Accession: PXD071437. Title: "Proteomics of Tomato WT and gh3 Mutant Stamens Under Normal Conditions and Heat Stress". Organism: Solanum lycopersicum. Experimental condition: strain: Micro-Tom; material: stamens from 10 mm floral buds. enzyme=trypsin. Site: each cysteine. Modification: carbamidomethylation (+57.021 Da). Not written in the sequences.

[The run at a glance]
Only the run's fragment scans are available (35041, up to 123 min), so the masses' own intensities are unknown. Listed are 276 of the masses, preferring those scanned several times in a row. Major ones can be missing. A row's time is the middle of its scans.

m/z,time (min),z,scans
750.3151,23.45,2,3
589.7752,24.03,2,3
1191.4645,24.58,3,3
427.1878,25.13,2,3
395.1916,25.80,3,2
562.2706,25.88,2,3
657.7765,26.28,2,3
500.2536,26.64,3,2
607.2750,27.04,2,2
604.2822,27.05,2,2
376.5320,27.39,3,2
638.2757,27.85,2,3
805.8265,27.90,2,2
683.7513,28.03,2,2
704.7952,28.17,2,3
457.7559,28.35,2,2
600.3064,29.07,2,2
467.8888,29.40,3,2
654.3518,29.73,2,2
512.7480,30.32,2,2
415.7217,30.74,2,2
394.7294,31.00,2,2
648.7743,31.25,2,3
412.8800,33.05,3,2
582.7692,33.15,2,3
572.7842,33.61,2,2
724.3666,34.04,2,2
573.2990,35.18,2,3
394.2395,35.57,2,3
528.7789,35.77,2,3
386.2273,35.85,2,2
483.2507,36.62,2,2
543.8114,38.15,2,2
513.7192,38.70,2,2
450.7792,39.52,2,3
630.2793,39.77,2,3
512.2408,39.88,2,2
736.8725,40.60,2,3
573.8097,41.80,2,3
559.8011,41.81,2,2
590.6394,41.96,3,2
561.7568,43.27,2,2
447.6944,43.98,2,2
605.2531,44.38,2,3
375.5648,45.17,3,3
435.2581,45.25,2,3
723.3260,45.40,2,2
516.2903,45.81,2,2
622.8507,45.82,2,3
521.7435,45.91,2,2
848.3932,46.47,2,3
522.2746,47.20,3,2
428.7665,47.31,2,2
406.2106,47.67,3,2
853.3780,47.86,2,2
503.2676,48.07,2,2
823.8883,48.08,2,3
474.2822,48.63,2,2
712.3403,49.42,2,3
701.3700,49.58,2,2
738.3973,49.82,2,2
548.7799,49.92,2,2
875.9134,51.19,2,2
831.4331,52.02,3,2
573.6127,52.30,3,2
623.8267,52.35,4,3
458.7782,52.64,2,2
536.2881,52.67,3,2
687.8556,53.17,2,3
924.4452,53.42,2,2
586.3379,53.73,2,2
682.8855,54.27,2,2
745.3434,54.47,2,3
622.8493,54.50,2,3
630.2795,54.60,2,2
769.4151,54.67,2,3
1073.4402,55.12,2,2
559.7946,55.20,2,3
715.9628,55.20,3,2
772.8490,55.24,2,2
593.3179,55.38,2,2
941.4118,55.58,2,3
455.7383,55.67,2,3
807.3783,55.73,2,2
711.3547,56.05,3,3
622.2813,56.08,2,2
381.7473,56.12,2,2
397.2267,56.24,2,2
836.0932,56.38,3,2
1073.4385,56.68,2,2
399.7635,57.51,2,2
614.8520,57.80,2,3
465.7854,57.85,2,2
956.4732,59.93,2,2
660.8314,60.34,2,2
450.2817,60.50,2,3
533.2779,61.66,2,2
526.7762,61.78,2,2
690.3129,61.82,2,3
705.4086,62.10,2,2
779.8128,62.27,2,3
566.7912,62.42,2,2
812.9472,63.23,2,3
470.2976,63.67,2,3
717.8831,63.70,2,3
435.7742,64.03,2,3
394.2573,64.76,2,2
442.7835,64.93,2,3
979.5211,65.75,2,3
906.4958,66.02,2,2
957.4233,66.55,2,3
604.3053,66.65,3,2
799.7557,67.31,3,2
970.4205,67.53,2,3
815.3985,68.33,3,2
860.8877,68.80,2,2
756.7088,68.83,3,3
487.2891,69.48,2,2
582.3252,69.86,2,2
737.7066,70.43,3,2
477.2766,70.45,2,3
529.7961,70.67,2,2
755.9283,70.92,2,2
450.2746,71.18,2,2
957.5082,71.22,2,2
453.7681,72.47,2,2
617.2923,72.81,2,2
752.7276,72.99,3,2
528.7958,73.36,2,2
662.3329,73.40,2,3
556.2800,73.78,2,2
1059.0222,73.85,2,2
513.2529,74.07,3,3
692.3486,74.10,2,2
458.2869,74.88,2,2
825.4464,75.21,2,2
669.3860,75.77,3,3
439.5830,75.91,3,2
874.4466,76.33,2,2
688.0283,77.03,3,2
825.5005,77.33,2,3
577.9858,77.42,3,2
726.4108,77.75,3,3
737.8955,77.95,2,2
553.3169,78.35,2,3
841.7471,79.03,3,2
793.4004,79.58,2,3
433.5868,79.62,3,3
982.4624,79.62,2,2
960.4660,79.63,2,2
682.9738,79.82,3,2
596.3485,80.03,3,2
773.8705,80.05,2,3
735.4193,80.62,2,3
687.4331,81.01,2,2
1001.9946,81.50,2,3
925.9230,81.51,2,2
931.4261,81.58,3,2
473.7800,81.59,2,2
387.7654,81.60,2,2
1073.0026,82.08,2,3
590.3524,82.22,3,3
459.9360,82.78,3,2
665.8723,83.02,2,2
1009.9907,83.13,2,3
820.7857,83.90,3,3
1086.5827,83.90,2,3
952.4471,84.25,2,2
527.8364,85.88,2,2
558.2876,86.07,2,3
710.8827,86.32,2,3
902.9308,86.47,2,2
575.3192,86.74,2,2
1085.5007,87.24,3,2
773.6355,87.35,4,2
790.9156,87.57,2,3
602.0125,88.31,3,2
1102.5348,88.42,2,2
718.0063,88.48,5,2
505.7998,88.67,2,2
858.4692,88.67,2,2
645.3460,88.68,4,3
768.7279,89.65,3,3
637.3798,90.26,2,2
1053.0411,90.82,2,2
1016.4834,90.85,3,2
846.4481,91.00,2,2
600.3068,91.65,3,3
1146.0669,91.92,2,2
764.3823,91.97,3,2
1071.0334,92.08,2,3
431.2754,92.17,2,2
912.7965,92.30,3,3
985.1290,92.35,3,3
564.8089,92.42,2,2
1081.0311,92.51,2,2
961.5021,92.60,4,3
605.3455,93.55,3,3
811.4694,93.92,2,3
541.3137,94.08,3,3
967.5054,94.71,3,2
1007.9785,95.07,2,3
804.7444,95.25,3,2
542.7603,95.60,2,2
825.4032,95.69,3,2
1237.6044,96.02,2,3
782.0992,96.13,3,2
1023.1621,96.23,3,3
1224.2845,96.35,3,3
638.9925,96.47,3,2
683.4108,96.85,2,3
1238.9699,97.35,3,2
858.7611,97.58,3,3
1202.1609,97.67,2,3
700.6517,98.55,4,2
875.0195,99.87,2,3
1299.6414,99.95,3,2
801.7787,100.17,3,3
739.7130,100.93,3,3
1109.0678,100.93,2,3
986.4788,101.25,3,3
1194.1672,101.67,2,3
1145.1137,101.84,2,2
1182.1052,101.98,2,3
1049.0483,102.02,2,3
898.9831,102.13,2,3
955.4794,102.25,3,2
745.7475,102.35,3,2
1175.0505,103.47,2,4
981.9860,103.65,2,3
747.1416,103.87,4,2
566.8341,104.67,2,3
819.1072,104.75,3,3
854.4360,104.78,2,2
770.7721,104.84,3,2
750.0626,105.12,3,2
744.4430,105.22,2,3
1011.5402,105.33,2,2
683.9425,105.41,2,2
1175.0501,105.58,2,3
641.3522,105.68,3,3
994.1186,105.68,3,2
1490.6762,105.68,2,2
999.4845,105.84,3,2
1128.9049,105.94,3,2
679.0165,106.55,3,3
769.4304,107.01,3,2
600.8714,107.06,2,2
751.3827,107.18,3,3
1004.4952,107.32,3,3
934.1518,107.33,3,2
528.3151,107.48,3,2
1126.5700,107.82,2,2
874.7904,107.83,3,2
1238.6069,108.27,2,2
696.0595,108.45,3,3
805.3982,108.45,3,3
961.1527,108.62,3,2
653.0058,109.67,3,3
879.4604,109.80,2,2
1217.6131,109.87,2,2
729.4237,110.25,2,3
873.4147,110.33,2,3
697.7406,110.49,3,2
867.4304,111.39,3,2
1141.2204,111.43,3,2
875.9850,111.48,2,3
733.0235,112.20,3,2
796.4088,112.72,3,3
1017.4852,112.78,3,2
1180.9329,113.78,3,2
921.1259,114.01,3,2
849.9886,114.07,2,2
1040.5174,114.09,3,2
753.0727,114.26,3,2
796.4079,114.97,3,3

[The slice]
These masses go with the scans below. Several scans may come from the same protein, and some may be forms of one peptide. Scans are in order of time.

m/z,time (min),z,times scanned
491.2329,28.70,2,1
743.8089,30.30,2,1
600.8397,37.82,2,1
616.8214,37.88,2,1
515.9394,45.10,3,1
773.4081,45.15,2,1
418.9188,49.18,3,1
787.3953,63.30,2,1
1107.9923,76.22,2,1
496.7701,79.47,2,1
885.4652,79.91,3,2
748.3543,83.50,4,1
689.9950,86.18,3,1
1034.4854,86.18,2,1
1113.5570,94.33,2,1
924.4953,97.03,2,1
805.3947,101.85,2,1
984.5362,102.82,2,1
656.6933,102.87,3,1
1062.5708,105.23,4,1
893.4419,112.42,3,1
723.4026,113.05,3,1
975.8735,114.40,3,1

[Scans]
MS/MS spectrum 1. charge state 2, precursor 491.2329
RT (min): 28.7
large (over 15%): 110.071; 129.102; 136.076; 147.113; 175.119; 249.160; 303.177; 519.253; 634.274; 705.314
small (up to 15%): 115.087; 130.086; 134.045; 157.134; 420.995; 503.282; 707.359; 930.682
Putative peptide: YLADTDAGR, high
Source protein: Asparagine synthetase [glutamine-hydrolyzing] (LOC101259236, A0A3Q7G667)
Interpreted peaks:
175.119: y(1)
303.177: y(3)
519.253: y(5)
634.274: y(6)
705.314: y(7)
249.160: a(2)
136.076: imm. Y

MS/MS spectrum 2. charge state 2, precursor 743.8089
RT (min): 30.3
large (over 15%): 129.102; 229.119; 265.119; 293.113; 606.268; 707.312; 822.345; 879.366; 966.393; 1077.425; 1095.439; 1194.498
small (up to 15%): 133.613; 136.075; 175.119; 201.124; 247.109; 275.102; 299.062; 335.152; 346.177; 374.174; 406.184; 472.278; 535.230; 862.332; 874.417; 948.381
Putative peptide: EYVESGDTAEACR, very high
Source protein: MI domain-containing protein (A0A3Q7FR28)
Interpreted peaks:
175.119: y(1)
335.152: y(2)
406.184: y(3)
535.230: y(4)
606.268: y(5)
707.312: y(6)
822.345: y(7)
879.366: y(8)
966.393: y(9)
1095.439: y(10)
1194.498: y(11)
293.113: b(2)
862.332: y(8)-NH3
948.381: y(9)-H2O
1077.425: y(10)-H2O
275.102: b(2)-H2O
374.174: b(3)-H2O
265.119: a(2)
201.124: internal VE-CO
229.119: internal VE
136.075: imm. Y

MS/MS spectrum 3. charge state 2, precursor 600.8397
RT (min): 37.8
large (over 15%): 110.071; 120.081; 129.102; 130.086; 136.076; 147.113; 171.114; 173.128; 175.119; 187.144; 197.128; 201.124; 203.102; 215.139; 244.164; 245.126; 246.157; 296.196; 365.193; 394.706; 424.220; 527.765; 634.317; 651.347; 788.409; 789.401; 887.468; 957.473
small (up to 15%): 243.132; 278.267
Putative peptide: ITVVHQVNYK, very high
Source protein: Apyrase (LOC101250072, A0A3Q7FT32)
Interpreted peaks:
147.113: y(1)
424.220: y(3)
651.347: y(5)
788.409: y(6)
394.706: y(6)²⁺
887.468: y(7)
215.139: b(2)
129.102: y(1)-H2O
130.086: y(1)-NH3
634.317: y(5)-NH3
197.128: b(2)-H2O
296.196: b(3)-H2O
187.144: a(2)
173.128: internal TV-CO
201.124: internal TV
365.193: internal VHQ
110.071: imm. H
136.076: imm. Y

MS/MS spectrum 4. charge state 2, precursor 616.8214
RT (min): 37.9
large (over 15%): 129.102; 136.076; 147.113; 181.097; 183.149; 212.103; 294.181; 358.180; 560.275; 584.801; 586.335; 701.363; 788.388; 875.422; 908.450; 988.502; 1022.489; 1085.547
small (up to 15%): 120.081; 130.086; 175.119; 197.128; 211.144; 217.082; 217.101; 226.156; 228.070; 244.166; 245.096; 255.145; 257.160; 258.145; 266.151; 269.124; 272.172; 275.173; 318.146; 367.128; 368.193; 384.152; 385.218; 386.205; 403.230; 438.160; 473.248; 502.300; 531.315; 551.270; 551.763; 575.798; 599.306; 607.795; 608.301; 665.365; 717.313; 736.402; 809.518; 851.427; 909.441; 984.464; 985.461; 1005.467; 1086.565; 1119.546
Putative peptide: LPNGDAYVQQK, high
Source protein: Apyrase (LOC101250072, A0A3Q7FT32)
Interpreted peaks:
147.113: y(1)
275.173: y(2)
403.230: y(3)
502.300: y(4)
665.365: y(5)
736.402: y(6)
851.427: y(7)
908.450: y(8)
1022.489: y(9)
1119.546: y(10)
560.275: y(10)²⁺
211.144: b(2)
129.102: y(1)-H2O
130.086: y(1)-NH3
257.160: y(2)-H2O
258.145: y(2)-NH3
385.218: y(3)-H2O
386.205: y(3)-NH3
1005.467: y(9)-NH3
551.270: y(10)-H2O²⁺
551.763: y(10)-NH3²⁺
183.149: a(2)
608.301: parent-NH3²⁺
269.124: internal PNG
384.152: internal PNGD
136.076: imm. Y

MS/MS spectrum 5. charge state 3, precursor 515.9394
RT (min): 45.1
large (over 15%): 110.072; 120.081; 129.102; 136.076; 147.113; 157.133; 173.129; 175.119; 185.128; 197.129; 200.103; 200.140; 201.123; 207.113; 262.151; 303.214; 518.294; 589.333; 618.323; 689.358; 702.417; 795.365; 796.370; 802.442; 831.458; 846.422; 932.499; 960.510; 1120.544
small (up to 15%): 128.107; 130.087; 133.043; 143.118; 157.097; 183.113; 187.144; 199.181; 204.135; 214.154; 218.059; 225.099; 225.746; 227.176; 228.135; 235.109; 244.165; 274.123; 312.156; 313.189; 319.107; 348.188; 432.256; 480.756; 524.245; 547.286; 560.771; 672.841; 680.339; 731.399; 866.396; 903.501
Putative peptide: LAQICGTIAADEKR, very high
Source protein: Acyl-[acyl-carrier-protein] desaturase (LOC101246830, A0A3Q7GWB4)
Interpreted peaks:
175.119: y(1)
303.214: y(2)
432.256: y(3)
547.286: y(4)
618.323: y(5)
689.358: y(6)
802.442: y(7)
960.510: y(9)
480.756: y(9)²⁺
1120.544: y(10)
560.771: y(10)²⁺
185.128: b(2)
313.189: b(3)
157.133: a(2)
319.107: internal CGT
133.043: imm. C(cam)
Likely co-fragmented peptide: VTELAGLGSGK (2+, m/z 516.29): y(1) 147.113, b(2) 201.123, y(2) 204.135, y(4) 348.188, y(6) 518.294, y(7) 589.333, y(8) 702.417, y(9) 831.458, y(10) 932.499

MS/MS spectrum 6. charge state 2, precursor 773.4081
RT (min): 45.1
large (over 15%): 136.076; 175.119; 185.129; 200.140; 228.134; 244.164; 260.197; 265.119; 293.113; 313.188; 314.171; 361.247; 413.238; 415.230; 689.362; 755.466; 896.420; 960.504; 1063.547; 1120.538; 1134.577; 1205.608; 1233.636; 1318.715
Same neutral mass as scan 5, in a different charge state and at about the same time. The peaks in common include scan 5's b(2), b(3), y(1), y(6), y(9) and y(10).
Putative peptide: LAQICGTIAADEKR, high
Source protein: Acyl-[acyl-carrier-protein] desaturase (LOC101246830, A0A3Q7GWB4)
Interpreted peaks:
175.119: y(1)
689.362: y(6)
960.504: y(9)
1120.538: y(10)
1233.636: y(11)
185.129: b(2)
313.188: b(3)
415.230: y(3)-NH3

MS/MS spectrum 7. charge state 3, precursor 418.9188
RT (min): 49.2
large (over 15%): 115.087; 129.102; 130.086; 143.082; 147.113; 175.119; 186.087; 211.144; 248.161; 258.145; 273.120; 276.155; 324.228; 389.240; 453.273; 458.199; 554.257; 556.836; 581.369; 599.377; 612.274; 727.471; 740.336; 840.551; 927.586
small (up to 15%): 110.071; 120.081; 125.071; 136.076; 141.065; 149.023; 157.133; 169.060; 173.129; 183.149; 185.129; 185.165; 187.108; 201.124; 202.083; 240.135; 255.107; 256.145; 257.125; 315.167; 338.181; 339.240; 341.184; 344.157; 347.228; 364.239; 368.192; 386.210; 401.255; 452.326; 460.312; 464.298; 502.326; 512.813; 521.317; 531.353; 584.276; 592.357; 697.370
Putative peptide: AAANSLKPLLEK, very high
Source protein: Apyrase (LOC101250072, A0A3Q7FT32)
Interpreted peaks:
147.113: y(1)
276.155: y(2)
389.240: y(3)
502.326: y(4)
599.377: y(5)
727.471: y(6)
364.239: y(6)²⁺
840.551: y(7)
927.586: y(8)
464.298: y(8)²⁺
521.317: y(9)²⁺
556.836: y(10)²⁺
592.357: y(11)²⁺
143.082: b(2)
129.102: y(1)-H2O
130.086: y(1)-NH3
258.145: y(2)-H2O
581.369: y(5)-H2O
125.071: b(2)-H2O
115.087: a(2)
173.129: internal SL-CO
183.149: internal PL-CO
186.087: internal AN
201.124: internal SL
202.083: internal NS
211.144: internal PL
255.107: internal ANS-H2O
257.125: internal AAN
273.120: internal ANS
315.167: internal NSL
324.228: internal PLL
339.240: internal LKP
344.157: internal AANS
452.326: internal LKPL
453.273: internal PLLE

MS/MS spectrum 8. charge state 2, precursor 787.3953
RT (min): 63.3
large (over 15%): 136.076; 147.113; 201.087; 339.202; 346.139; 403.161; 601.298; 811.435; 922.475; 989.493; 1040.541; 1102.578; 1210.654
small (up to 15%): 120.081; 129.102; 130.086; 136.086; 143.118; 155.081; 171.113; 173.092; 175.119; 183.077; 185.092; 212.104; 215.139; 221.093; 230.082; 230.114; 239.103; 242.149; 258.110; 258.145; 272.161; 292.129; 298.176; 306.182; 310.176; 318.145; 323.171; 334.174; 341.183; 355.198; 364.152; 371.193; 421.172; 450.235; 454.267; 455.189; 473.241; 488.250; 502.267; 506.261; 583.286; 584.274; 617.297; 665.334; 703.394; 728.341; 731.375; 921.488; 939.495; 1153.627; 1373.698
Putative peptide: EAYGITQPIQYYK, very high
Source protein: Apyrase (LOC101250072, A0A3Q7FT32)
Interpreted peaks:
147.113: y(1)
310.176: y(2)
473.241: y(3)
601.298: y(4)
811.435: y(6)
939.495: y(7)
1040.541: y(8)
1153.627: y(9)
1210.654: y(10)
1373.698: y(11)
201.087: b(2)
364.152: b(3)
421.172: b(4)
129.102: y(1)-H2O
130.086: y(1)-NH3
583.286: y(4)-H2O
584.274: y(4)-NH3
922.475: y(7)-NH3
183.077: b(2)-H2O
346.139: b(3)-H2O
403.161: b(4)-H2O
617.297: b(6)-H2O
173.092: a(2)
143.118: internal GI-CO
171.113: internal GI
212.104: internal TQ-H2O
215.139: internal IT
221.093: internal YG
230.114: internal TQ
242.149: internal IQ
272.161: internal GIT
292.129: internal QY
334.174: internal YGI
339.202: internal QPI
455.189: internal QYY
502.267: internal PIQY
665.334: internal PIQYY
136.076: imm. Y

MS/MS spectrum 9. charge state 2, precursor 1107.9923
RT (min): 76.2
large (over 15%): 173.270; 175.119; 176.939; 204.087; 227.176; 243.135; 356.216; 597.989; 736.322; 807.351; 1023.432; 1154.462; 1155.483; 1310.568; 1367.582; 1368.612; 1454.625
Putative peptide: LLEEFESGGVMSEACQCIR, very high
Source protein: MI domain-containing protein (A0A3Q7FR28)
Interpreted peaks:
175.119: y(1)
736.322: y(5)
807.351: y(6)
1023.432: y(8)
1154.462: y(9)
1310.568: y(11)
1367.582: y(12)
1454.625: y(13)
227.176: b(2)
356.216: b(3)
243.135: internal LE

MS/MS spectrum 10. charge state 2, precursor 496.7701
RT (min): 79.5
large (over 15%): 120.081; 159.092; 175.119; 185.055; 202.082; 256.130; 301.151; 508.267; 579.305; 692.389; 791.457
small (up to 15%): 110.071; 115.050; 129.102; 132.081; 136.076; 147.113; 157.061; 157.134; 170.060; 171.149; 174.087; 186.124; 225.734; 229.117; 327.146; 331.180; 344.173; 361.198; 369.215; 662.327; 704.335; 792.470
Putative peptide: SNVLTRM(ox)R, high
Source protein: TIR domain-containing protein (A0A3Q7I9U9)
Interpreted peaks:
175.119: y(1)
579.305: y(4)
692.389: y(5)
791.457: y(6)
202.082: b(2)
301.151: b(3)
185.055: b(2)-NH3
174.087: a(2)

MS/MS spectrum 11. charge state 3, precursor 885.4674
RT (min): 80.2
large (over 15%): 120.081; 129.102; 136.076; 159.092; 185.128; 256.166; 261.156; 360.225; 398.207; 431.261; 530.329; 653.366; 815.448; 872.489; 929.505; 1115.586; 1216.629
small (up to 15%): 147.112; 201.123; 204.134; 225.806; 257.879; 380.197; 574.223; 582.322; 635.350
Putative peptide: no confident match

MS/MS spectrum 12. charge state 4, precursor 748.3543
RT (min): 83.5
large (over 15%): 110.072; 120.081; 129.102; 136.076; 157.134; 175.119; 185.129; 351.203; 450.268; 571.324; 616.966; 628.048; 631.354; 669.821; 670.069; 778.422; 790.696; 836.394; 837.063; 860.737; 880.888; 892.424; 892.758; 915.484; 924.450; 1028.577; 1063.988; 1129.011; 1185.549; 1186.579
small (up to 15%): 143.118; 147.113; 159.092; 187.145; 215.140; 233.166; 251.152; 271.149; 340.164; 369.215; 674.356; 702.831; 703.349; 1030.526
Putative peptide: IAMPAHLMYDGRDDNLFDHFSAVAQR, high
Source protein: Acyl-[acyl-carrier-protein] desaturase (LOC101246830, A0A3Q7GWB4)
Interpreted peaks:
175.119: y(1)
631.354: y(6)
778.422: y(7)
915.484: y(8)
1030.526: y(9)
924.450: y(16)²⁺
1129.011: y(19)²⁺
1185.549: y(20)²⁺
790.696: y(20)³⁺
836.394: y(21)³⁺
892.424: y(23)³⁺
185.129: b(2)
669.821: b(12)-H2O²⁺
157.134: a(2)
251.152: internal HL
110.072: imm. H
120.081: imm. F
136.076: imm. Y
892.758: y(23)³⁺ isotope

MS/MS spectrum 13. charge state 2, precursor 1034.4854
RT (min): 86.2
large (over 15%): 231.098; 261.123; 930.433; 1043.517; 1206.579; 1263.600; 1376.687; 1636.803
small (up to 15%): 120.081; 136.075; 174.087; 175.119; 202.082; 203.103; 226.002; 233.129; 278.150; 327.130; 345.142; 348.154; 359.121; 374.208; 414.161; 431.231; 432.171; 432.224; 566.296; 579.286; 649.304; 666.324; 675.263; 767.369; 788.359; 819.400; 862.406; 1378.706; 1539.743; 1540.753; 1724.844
Putative peptide: TENSPYLGYIYTSFQER, very high
Source protein: Acyl-[acyl-carrier-protein] desaturase (LOC101246830, A0A3Q7GWB4)
Interpreted peaks:
175.119: y(1)
432.224: y(3)
579.286: y(4)
666.324: y(5)
767.369: y(6)
930.433: y(7)
1043.517: y(8)
1206.579: y(9)
1263.600: y(10)
1376.687: y(11)
1539.743: y(12)
1636.803: y(13)
231.098: b(2)
345.142: b(3)
432.171: b(4)
327.130: b(3)-H2O
414.161: b(4)-H2O
675.263: b(6)-NH3
203.103: a(2)
174.087: internal NS-CO
202.082: internal NS
233.129: internal PY-CO
261.123: internal PY
348.154: internal SPY
374.208: internal PYL
431.231: internal PYLG
120.081: imm. F
136.075: imm. Y
1540.753: y(12) isotope

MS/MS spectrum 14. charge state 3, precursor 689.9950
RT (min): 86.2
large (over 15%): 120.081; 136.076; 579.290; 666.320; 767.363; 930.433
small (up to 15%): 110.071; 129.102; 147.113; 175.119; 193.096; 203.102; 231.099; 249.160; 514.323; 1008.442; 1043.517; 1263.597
Same neutral mass as scan 13, at another charge and at about the same time. Recurring here: that scan's b(2), y(1), y(4), y(5), y(6), y(7), y(8) and y(10).
Putative peptide: TENSPYLGYIYTSFQER, very high
Source protein: Acyl-[acyl-carrier-protein] desaturase (LOC101246830, A0A3Q7GWB4)
Interpreted peaks:
175.119: y(1)
579.290: y(4)
666.320: y(5)
767.363: y(6)
930.433: y(7)
1043.517: y(8)
1263.597: y(10)
231.099: b(2)
1008.442: b(9)-NH3
203.102: a(2)
120.081: imm. F
136.076: imm. Y

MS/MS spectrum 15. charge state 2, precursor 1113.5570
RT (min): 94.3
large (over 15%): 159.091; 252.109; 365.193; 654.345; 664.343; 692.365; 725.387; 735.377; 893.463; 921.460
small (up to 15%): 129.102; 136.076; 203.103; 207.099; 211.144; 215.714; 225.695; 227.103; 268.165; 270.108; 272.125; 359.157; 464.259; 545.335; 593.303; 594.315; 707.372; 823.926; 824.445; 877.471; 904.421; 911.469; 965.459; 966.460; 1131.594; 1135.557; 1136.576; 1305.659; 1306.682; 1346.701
Putative peptide: NHLVEAAWPLGSAIDAVSSTTS, high
Source protein: Apyrase (LOC101250072, A0A3Q7FT32)
Interpreted peaks:
207.099: y(2)
1305.659: y(14)
252.109: b(2)
365.193: b(3)
464.259: b(4)
593.303: b(5)
664.343: b(6)
735.377: b(7)
921.460: b(8)
1131.594: b(10)
1346.701: b(13)
904.421: b(8)-NH3
893.463: a(8)
203.103: internal TT
211.144: internal PL
268.165: internal PLG
272.125: internal EAA
159.091: imm. W

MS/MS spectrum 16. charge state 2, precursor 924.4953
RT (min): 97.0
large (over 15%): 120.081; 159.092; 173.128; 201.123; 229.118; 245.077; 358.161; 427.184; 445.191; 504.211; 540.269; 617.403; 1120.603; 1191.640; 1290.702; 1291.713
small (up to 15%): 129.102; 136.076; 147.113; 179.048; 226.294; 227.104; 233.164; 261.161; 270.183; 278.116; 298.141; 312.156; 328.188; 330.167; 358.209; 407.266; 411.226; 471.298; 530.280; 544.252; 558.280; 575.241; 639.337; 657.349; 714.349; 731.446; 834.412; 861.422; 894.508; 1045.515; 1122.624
Putative peptide: SLEDLVAPEYNPIFLK, very high
Source protein: MI domain-containing protein (A0A3Q7FR28)
Interpreted peaks:
147.113: y(1)
407.266: y(3)
617.403: y(5)
731.446: y(6)
894.508: y(7)
1120.603: y(9)
1191.640: y(10)
1290.702: y(11)
201.123: b(2)
330.167: b(3)
445.191: b(4)
558.280: b(5)
657.349: b(6)
129.102: y(1)-H2O
312.156: b(3)-H2O
427.184: b(4)-H2O
540.269: b(5)-H2O
639.337: b(6)-H2O
173.128: a(2)
530.280: a(5)
227.104: internal PE
229.118: internal DL
233.164: internal IF-CO
245.077: internal ED
261.161: internal IF
298.141: internal APE
328.188: internal DLV
358.161: internal LED
471.298: internal PIFL
504.211: internal PEYN
714.349: internal PEYNPI
120.081: imm. F
136.076: imm. Y
1291.713: y(11) isotope

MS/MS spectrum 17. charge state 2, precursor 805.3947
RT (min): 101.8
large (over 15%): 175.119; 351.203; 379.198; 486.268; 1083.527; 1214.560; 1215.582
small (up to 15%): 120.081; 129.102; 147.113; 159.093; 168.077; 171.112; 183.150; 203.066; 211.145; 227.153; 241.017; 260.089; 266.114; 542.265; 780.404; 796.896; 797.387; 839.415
Putative peptide: QGPIMPFSWIYDR, high
Source protein: Acyl-[acyl-carrier-protein] desaturase (LOC101246830, A0A3Q7GWB4)
Interpreted peaks:
175.119: y(1)
839.415: y(6)
1083.527: y(8)
542.265: y(8)²⁺
1214.560: y(9)
168.077: b(2)-H2O
266.114: b(3)-NH3
379.198: b(4)-NH3
796.896: parent-NH3²⁺
183.150: internal PI-CO
211.145: internal PI
120.081: imm. F
159.093: imm. W

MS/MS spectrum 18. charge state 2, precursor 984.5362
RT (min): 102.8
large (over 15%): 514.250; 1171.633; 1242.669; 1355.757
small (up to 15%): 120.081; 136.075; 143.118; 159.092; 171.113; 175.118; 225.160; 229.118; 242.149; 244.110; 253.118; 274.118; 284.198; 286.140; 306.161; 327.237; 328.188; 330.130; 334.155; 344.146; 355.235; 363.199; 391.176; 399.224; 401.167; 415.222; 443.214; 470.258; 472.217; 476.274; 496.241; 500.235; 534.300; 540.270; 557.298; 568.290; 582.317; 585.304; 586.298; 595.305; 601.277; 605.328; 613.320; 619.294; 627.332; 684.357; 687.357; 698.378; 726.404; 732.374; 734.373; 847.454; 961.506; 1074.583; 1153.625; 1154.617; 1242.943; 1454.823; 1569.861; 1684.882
Putative peptide: AVIDDVLAPLNLEEITSR, very high
Source protein: MI domain-containing protein (A0A3Q7FR28)
Interpreted peaks:
175.118: y(1)
363.199: y(3)
605.328: y(5)
734.373: y(6)
847.454: y(7)
961.506: y(8)
1074.583: y(9)
1171.633: y(10)
1242.669: y(11)
1355.757: y(12)
1454.823: y(13)
1569.861: y(14)
1684.882: y(15)
171.113: b(2)
284.198: b(3)
399.224: b(4)
514.250: b(5)
613.320: b(6)
726.404: b(7)
1153.625: y(10)-H2O
1154.617: y(10)-NH3
496.241: b(5)-H2O
595.305: b(6)-H2O
143.118: a(2)
229.118: internal ID
328.188: internal VID
330.130: internal DDV
344.146: internal IDD
443.214: internal VIDD
470.258: internal LNLE

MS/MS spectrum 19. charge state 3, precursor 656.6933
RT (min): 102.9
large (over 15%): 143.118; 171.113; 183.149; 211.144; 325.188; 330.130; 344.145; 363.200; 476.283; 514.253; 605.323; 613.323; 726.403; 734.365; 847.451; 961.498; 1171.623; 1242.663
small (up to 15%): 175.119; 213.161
Same neutral mass as scan 18, in a different charge state and at about the same time. Recurring here: that scan's y(1), y(3), y(5), y(6), y(7), y(8), y(10) and y(11).
Putative peptide: AVIDDVLAPLNLEEITSR, very high
Source protein: MI domain-containing protein (A0A3Q7FR28)
Interpreted peaks:
175.119: y(1)
363.200: y(3)
476.283: y(4)
605.323: y(5)
734.365: y(6)
847.451: y(7)
961.498: y(8)
1171.623: y(10)
1242.663: y(11)
171.113: b(2)
514.253: b(5)
613.323: b(6)
726.403: b(7)
143.118: a(2)
183.149: internal PL-CO
211.144: internal PL
213.161: internal VI
325.188: internal PLN
330.130: internal DDV
344.145: internal IDD

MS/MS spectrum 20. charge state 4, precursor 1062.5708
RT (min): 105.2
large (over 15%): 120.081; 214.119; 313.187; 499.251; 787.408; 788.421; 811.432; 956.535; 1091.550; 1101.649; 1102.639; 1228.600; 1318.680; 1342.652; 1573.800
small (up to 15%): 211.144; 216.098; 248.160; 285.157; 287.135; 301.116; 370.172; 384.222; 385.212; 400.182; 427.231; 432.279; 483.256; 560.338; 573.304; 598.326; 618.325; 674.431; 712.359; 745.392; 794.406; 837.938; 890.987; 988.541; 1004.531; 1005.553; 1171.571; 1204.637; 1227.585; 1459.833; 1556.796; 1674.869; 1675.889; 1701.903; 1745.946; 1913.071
Putative peptide: none found

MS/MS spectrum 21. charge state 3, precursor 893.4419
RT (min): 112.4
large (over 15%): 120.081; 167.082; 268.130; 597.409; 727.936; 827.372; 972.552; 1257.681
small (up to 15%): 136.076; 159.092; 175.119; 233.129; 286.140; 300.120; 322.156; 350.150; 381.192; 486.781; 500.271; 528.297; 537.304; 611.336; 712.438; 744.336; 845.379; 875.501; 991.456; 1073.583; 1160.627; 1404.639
Putative peptide: WYNPPWFSETIPSTPYDPLVLR, high
Source protein: Asparagine synthetase [glutamine-hydrolyzing] (LOC101259236, A0A3Q7G667)
Interpreted peaks:
175.119: y(1)
597.409: y(5)
712.438: y(6)
875.501: y(7)
972.552: y(8)
486.781: y(8)²⁺
537.304: y(9)²⁺
1160.627: y(10)
1257.681: y(11)
350.150: b(2)
991.456: b(7)
528.297: y(9)-H2O²⁺
1404.639: b(11)-NH3
322.156: a(2)
268.130: internal PST-H2O
286.140: internal PST
381.192: internal PPW
744.336: internal PPWFSE
120.081: imm. F
136.076: imm. Y
159.092: imm. W

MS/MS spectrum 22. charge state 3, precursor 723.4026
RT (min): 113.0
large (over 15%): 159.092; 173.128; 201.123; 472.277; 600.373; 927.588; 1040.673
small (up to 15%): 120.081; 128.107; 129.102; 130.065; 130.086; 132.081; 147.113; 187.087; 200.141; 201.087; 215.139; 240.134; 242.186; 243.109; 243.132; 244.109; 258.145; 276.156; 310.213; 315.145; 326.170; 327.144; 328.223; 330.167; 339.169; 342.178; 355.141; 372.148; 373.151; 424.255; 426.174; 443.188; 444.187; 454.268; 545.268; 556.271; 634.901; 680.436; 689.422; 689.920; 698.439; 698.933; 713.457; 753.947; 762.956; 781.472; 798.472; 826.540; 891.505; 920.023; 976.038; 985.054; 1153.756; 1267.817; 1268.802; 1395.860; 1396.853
Putative peptide: SLEGWAEQNLLTLLKPVEK, very high
Source protein: Acyl-[acyl-carrier-protein] desaturase (LOC101246830, A0A3Q7GWB4)
Interpreted peaks:
147.113: y(1)
276.156: y(2)
472.277: y(4)
600.373: y(5)
713.457: y(6)
826.540: y(7)
927.588: y(8)
1040.673: y(9)
1153.756: y(10)
1395.860: y(12)
698.439: y(12)²⁺
762.956: y(13)²⁺
798.472: y(14)²⁺
891.505: y(15)²⁺
920.023: y(16)²⁺
201.123: b(2)
330.167: b(3)
129.102: y(1)-H2O
130.086: y(1)-NH3
258.145: y(2)-H2O
454.268: y(4)-H2O
689.422: y(12)-H2O²⁺
689.920: y(12)-NH3²⁺
753.947: y(13)-H2O²⁺
976.038: y(17)-NH3²⁺
173.128: a(2)
201.087: internal AE
215.139: internal LT
242.186: internal LK
243.109: internal QN
243.132: internal LE
244.109: internal GW
310.213: internal LLT-H2O
315.145: internal GWA
326.170: internal PVE
328.223: internal LLT
355.141: internal EGW-H2O
372.148: internal EQN
373.151: internal EGW
443.188: internal AEQN
444.187: internal EGWA
159.092: imm. W
1396.853: y(12) isotope

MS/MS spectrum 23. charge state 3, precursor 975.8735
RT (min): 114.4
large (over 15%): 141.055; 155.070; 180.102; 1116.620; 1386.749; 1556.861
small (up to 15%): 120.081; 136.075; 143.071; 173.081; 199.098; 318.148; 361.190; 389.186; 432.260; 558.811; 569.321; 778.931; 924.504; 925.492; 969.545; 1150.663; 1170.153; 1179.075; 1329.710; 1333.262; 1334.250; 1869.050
Putative peptide: LM(ox)GAGAATIALAGAAIGIGNVFSSLIHSVAR, high
Source protein: ATP synthase subunit 9, mitochondrial (ATP9, P60117)
Interpreted peaks:
432.260: y(4)
569.321: y(5)
969.545: y(9)
1116.620: y(10)
558.811: y(10)²⁺
1329.710: y(12)
1386.749: y(13)
1556.861: y(15)
778.931: y(15)²⁺
1869.050: y(19)
1333.262: y(29)²⁺
318.148: b(3)
389.186: b(4)
361.190: a(4)
120.081: imm. F

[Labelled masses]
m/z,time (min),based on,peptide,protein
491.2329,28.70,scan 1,YLADTDAGR,Asparagine synthetase [glutamine-hydrolyzing] (A0A3Q7G667)
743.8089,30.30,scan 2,EYVESGDTAEACR,MI domain-containing protein (A0A3Q7FR28)
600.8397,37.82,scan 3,ITVVHQVNYK,Apyrase (A0A3Q7FT32)
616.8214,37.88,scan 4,LPNGDAYVQQK,Apyrase (A0A3Q7FT32)
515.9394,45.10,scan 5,LAQICGTIAADEKR,Acyl-[acyl-carrier-protein] desaturase (A0A3Q7GWB4)
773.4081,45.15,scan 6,LAQICGTIAADEKR,Acyl-[acyl-carrier-protein] desaturase (A0A3Q7GWB4)
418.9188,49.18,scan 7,AAANSLKPLLEK,Apyrase (A0A3Q7FT32)
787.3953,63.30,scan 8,EAYGITQPIQYYK,Apyrase (A0A3Q7FT32)
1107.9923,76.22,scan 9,LLEEFESGGVMSEACQCIR,MI domain-containing protein (A0A3Q7FR28)
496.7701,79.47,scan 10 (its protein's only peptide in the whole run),SNVLTRM(ox)R,TIR domain-containing protein (A0A3Q7I9U9) (rests on one peptide)
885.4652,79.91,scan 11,no label,-
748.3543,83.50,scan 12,IAMPAHLMYDGRDDNLFDHFSAVAQR,Acyl-[acyl-carrier-protein] desaturase (A0A3Q7GWB4)
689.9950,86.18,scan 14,TENSPYLGYIYTSFQER,Acyl-[acyl-carrier-protein] desaturase (A0A3Q7GWB4)
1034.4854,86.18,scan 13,TENSPYLGYIYTSFQER,Acyl-[acyl-carrier-protein] desaturase (A0A3Q7GWB4)
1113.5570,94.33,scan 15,NHLVEAAWPLGSAIDAVSSTTS,Apyrase (A0A3Q7FT32)
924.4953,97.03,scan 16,SLEDLVAPEYNPIFLK,MI domain-containing protein (A0A3Q7FR28)
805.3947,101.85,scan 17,QGPIMPFSWIYDR,Acyl-[acyl-carrier-protein] desaturase (A0A3Q7GWB4)
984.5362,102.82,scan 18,AVIDDVLAPLNLEEITSR,MI domain-containing protein (A0A3Q7FR28)
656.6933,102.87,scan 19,AVIDDVLAPLNLEEITSR,MI domain-containing protein (A0A3Q7FR28)
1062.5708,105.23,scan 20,no label,-
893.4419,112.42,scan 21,WYNPPWFSETIPSTPYDPLVLR,Asparagine synthetase [glutamine-hydrolyzing] (A0A3Q7G667)
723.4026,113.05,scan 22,SLEGWAEQNLLTLLKPVEK,Acyl-[acyl-carrier-protein] desaturase (A0A3Q7GWB4)
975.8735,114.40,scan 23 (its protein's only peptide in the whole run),LM(ox)GAGAATIALAGAAIGIGNVFSSLIHSVAR,ATP9 (rests on one peptide)

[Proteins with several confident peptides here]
- Scans 1 and 21: 2 peptides of Asparagine synthetase [glutamine-hydrolyzing] (LOC101259236, A0A3Q7G667). These scans cover residues 190-211 and 248-256 of its 559 residues.
- Scans 2, 9, 16, 18 and 19: 4 peptides of MI domain-containing protein (A0A3Q7FR28). These scans cover residues 308-320, 456-471, 537-554 and 604-622 of its 715 residues.
- Scans 3, 4, 7, 8 and 15: 5 peptides of Apyrase (LOC101250072, A0A3Q7FT32). These scans cover residues 86-97, 210-220, 343-355 and 406-437 of its 449 residues.
- Scans 5, 6, 12, 13, 14, 17 and 22: 5 peptides of Acyl-[acyl-carrier-protein] desaturase (LOC101246830, A0A3Q7GWB4). These scans cover residues 76-94, 215-231, 252-265, 297-322 and 381-393 of its 397 residues.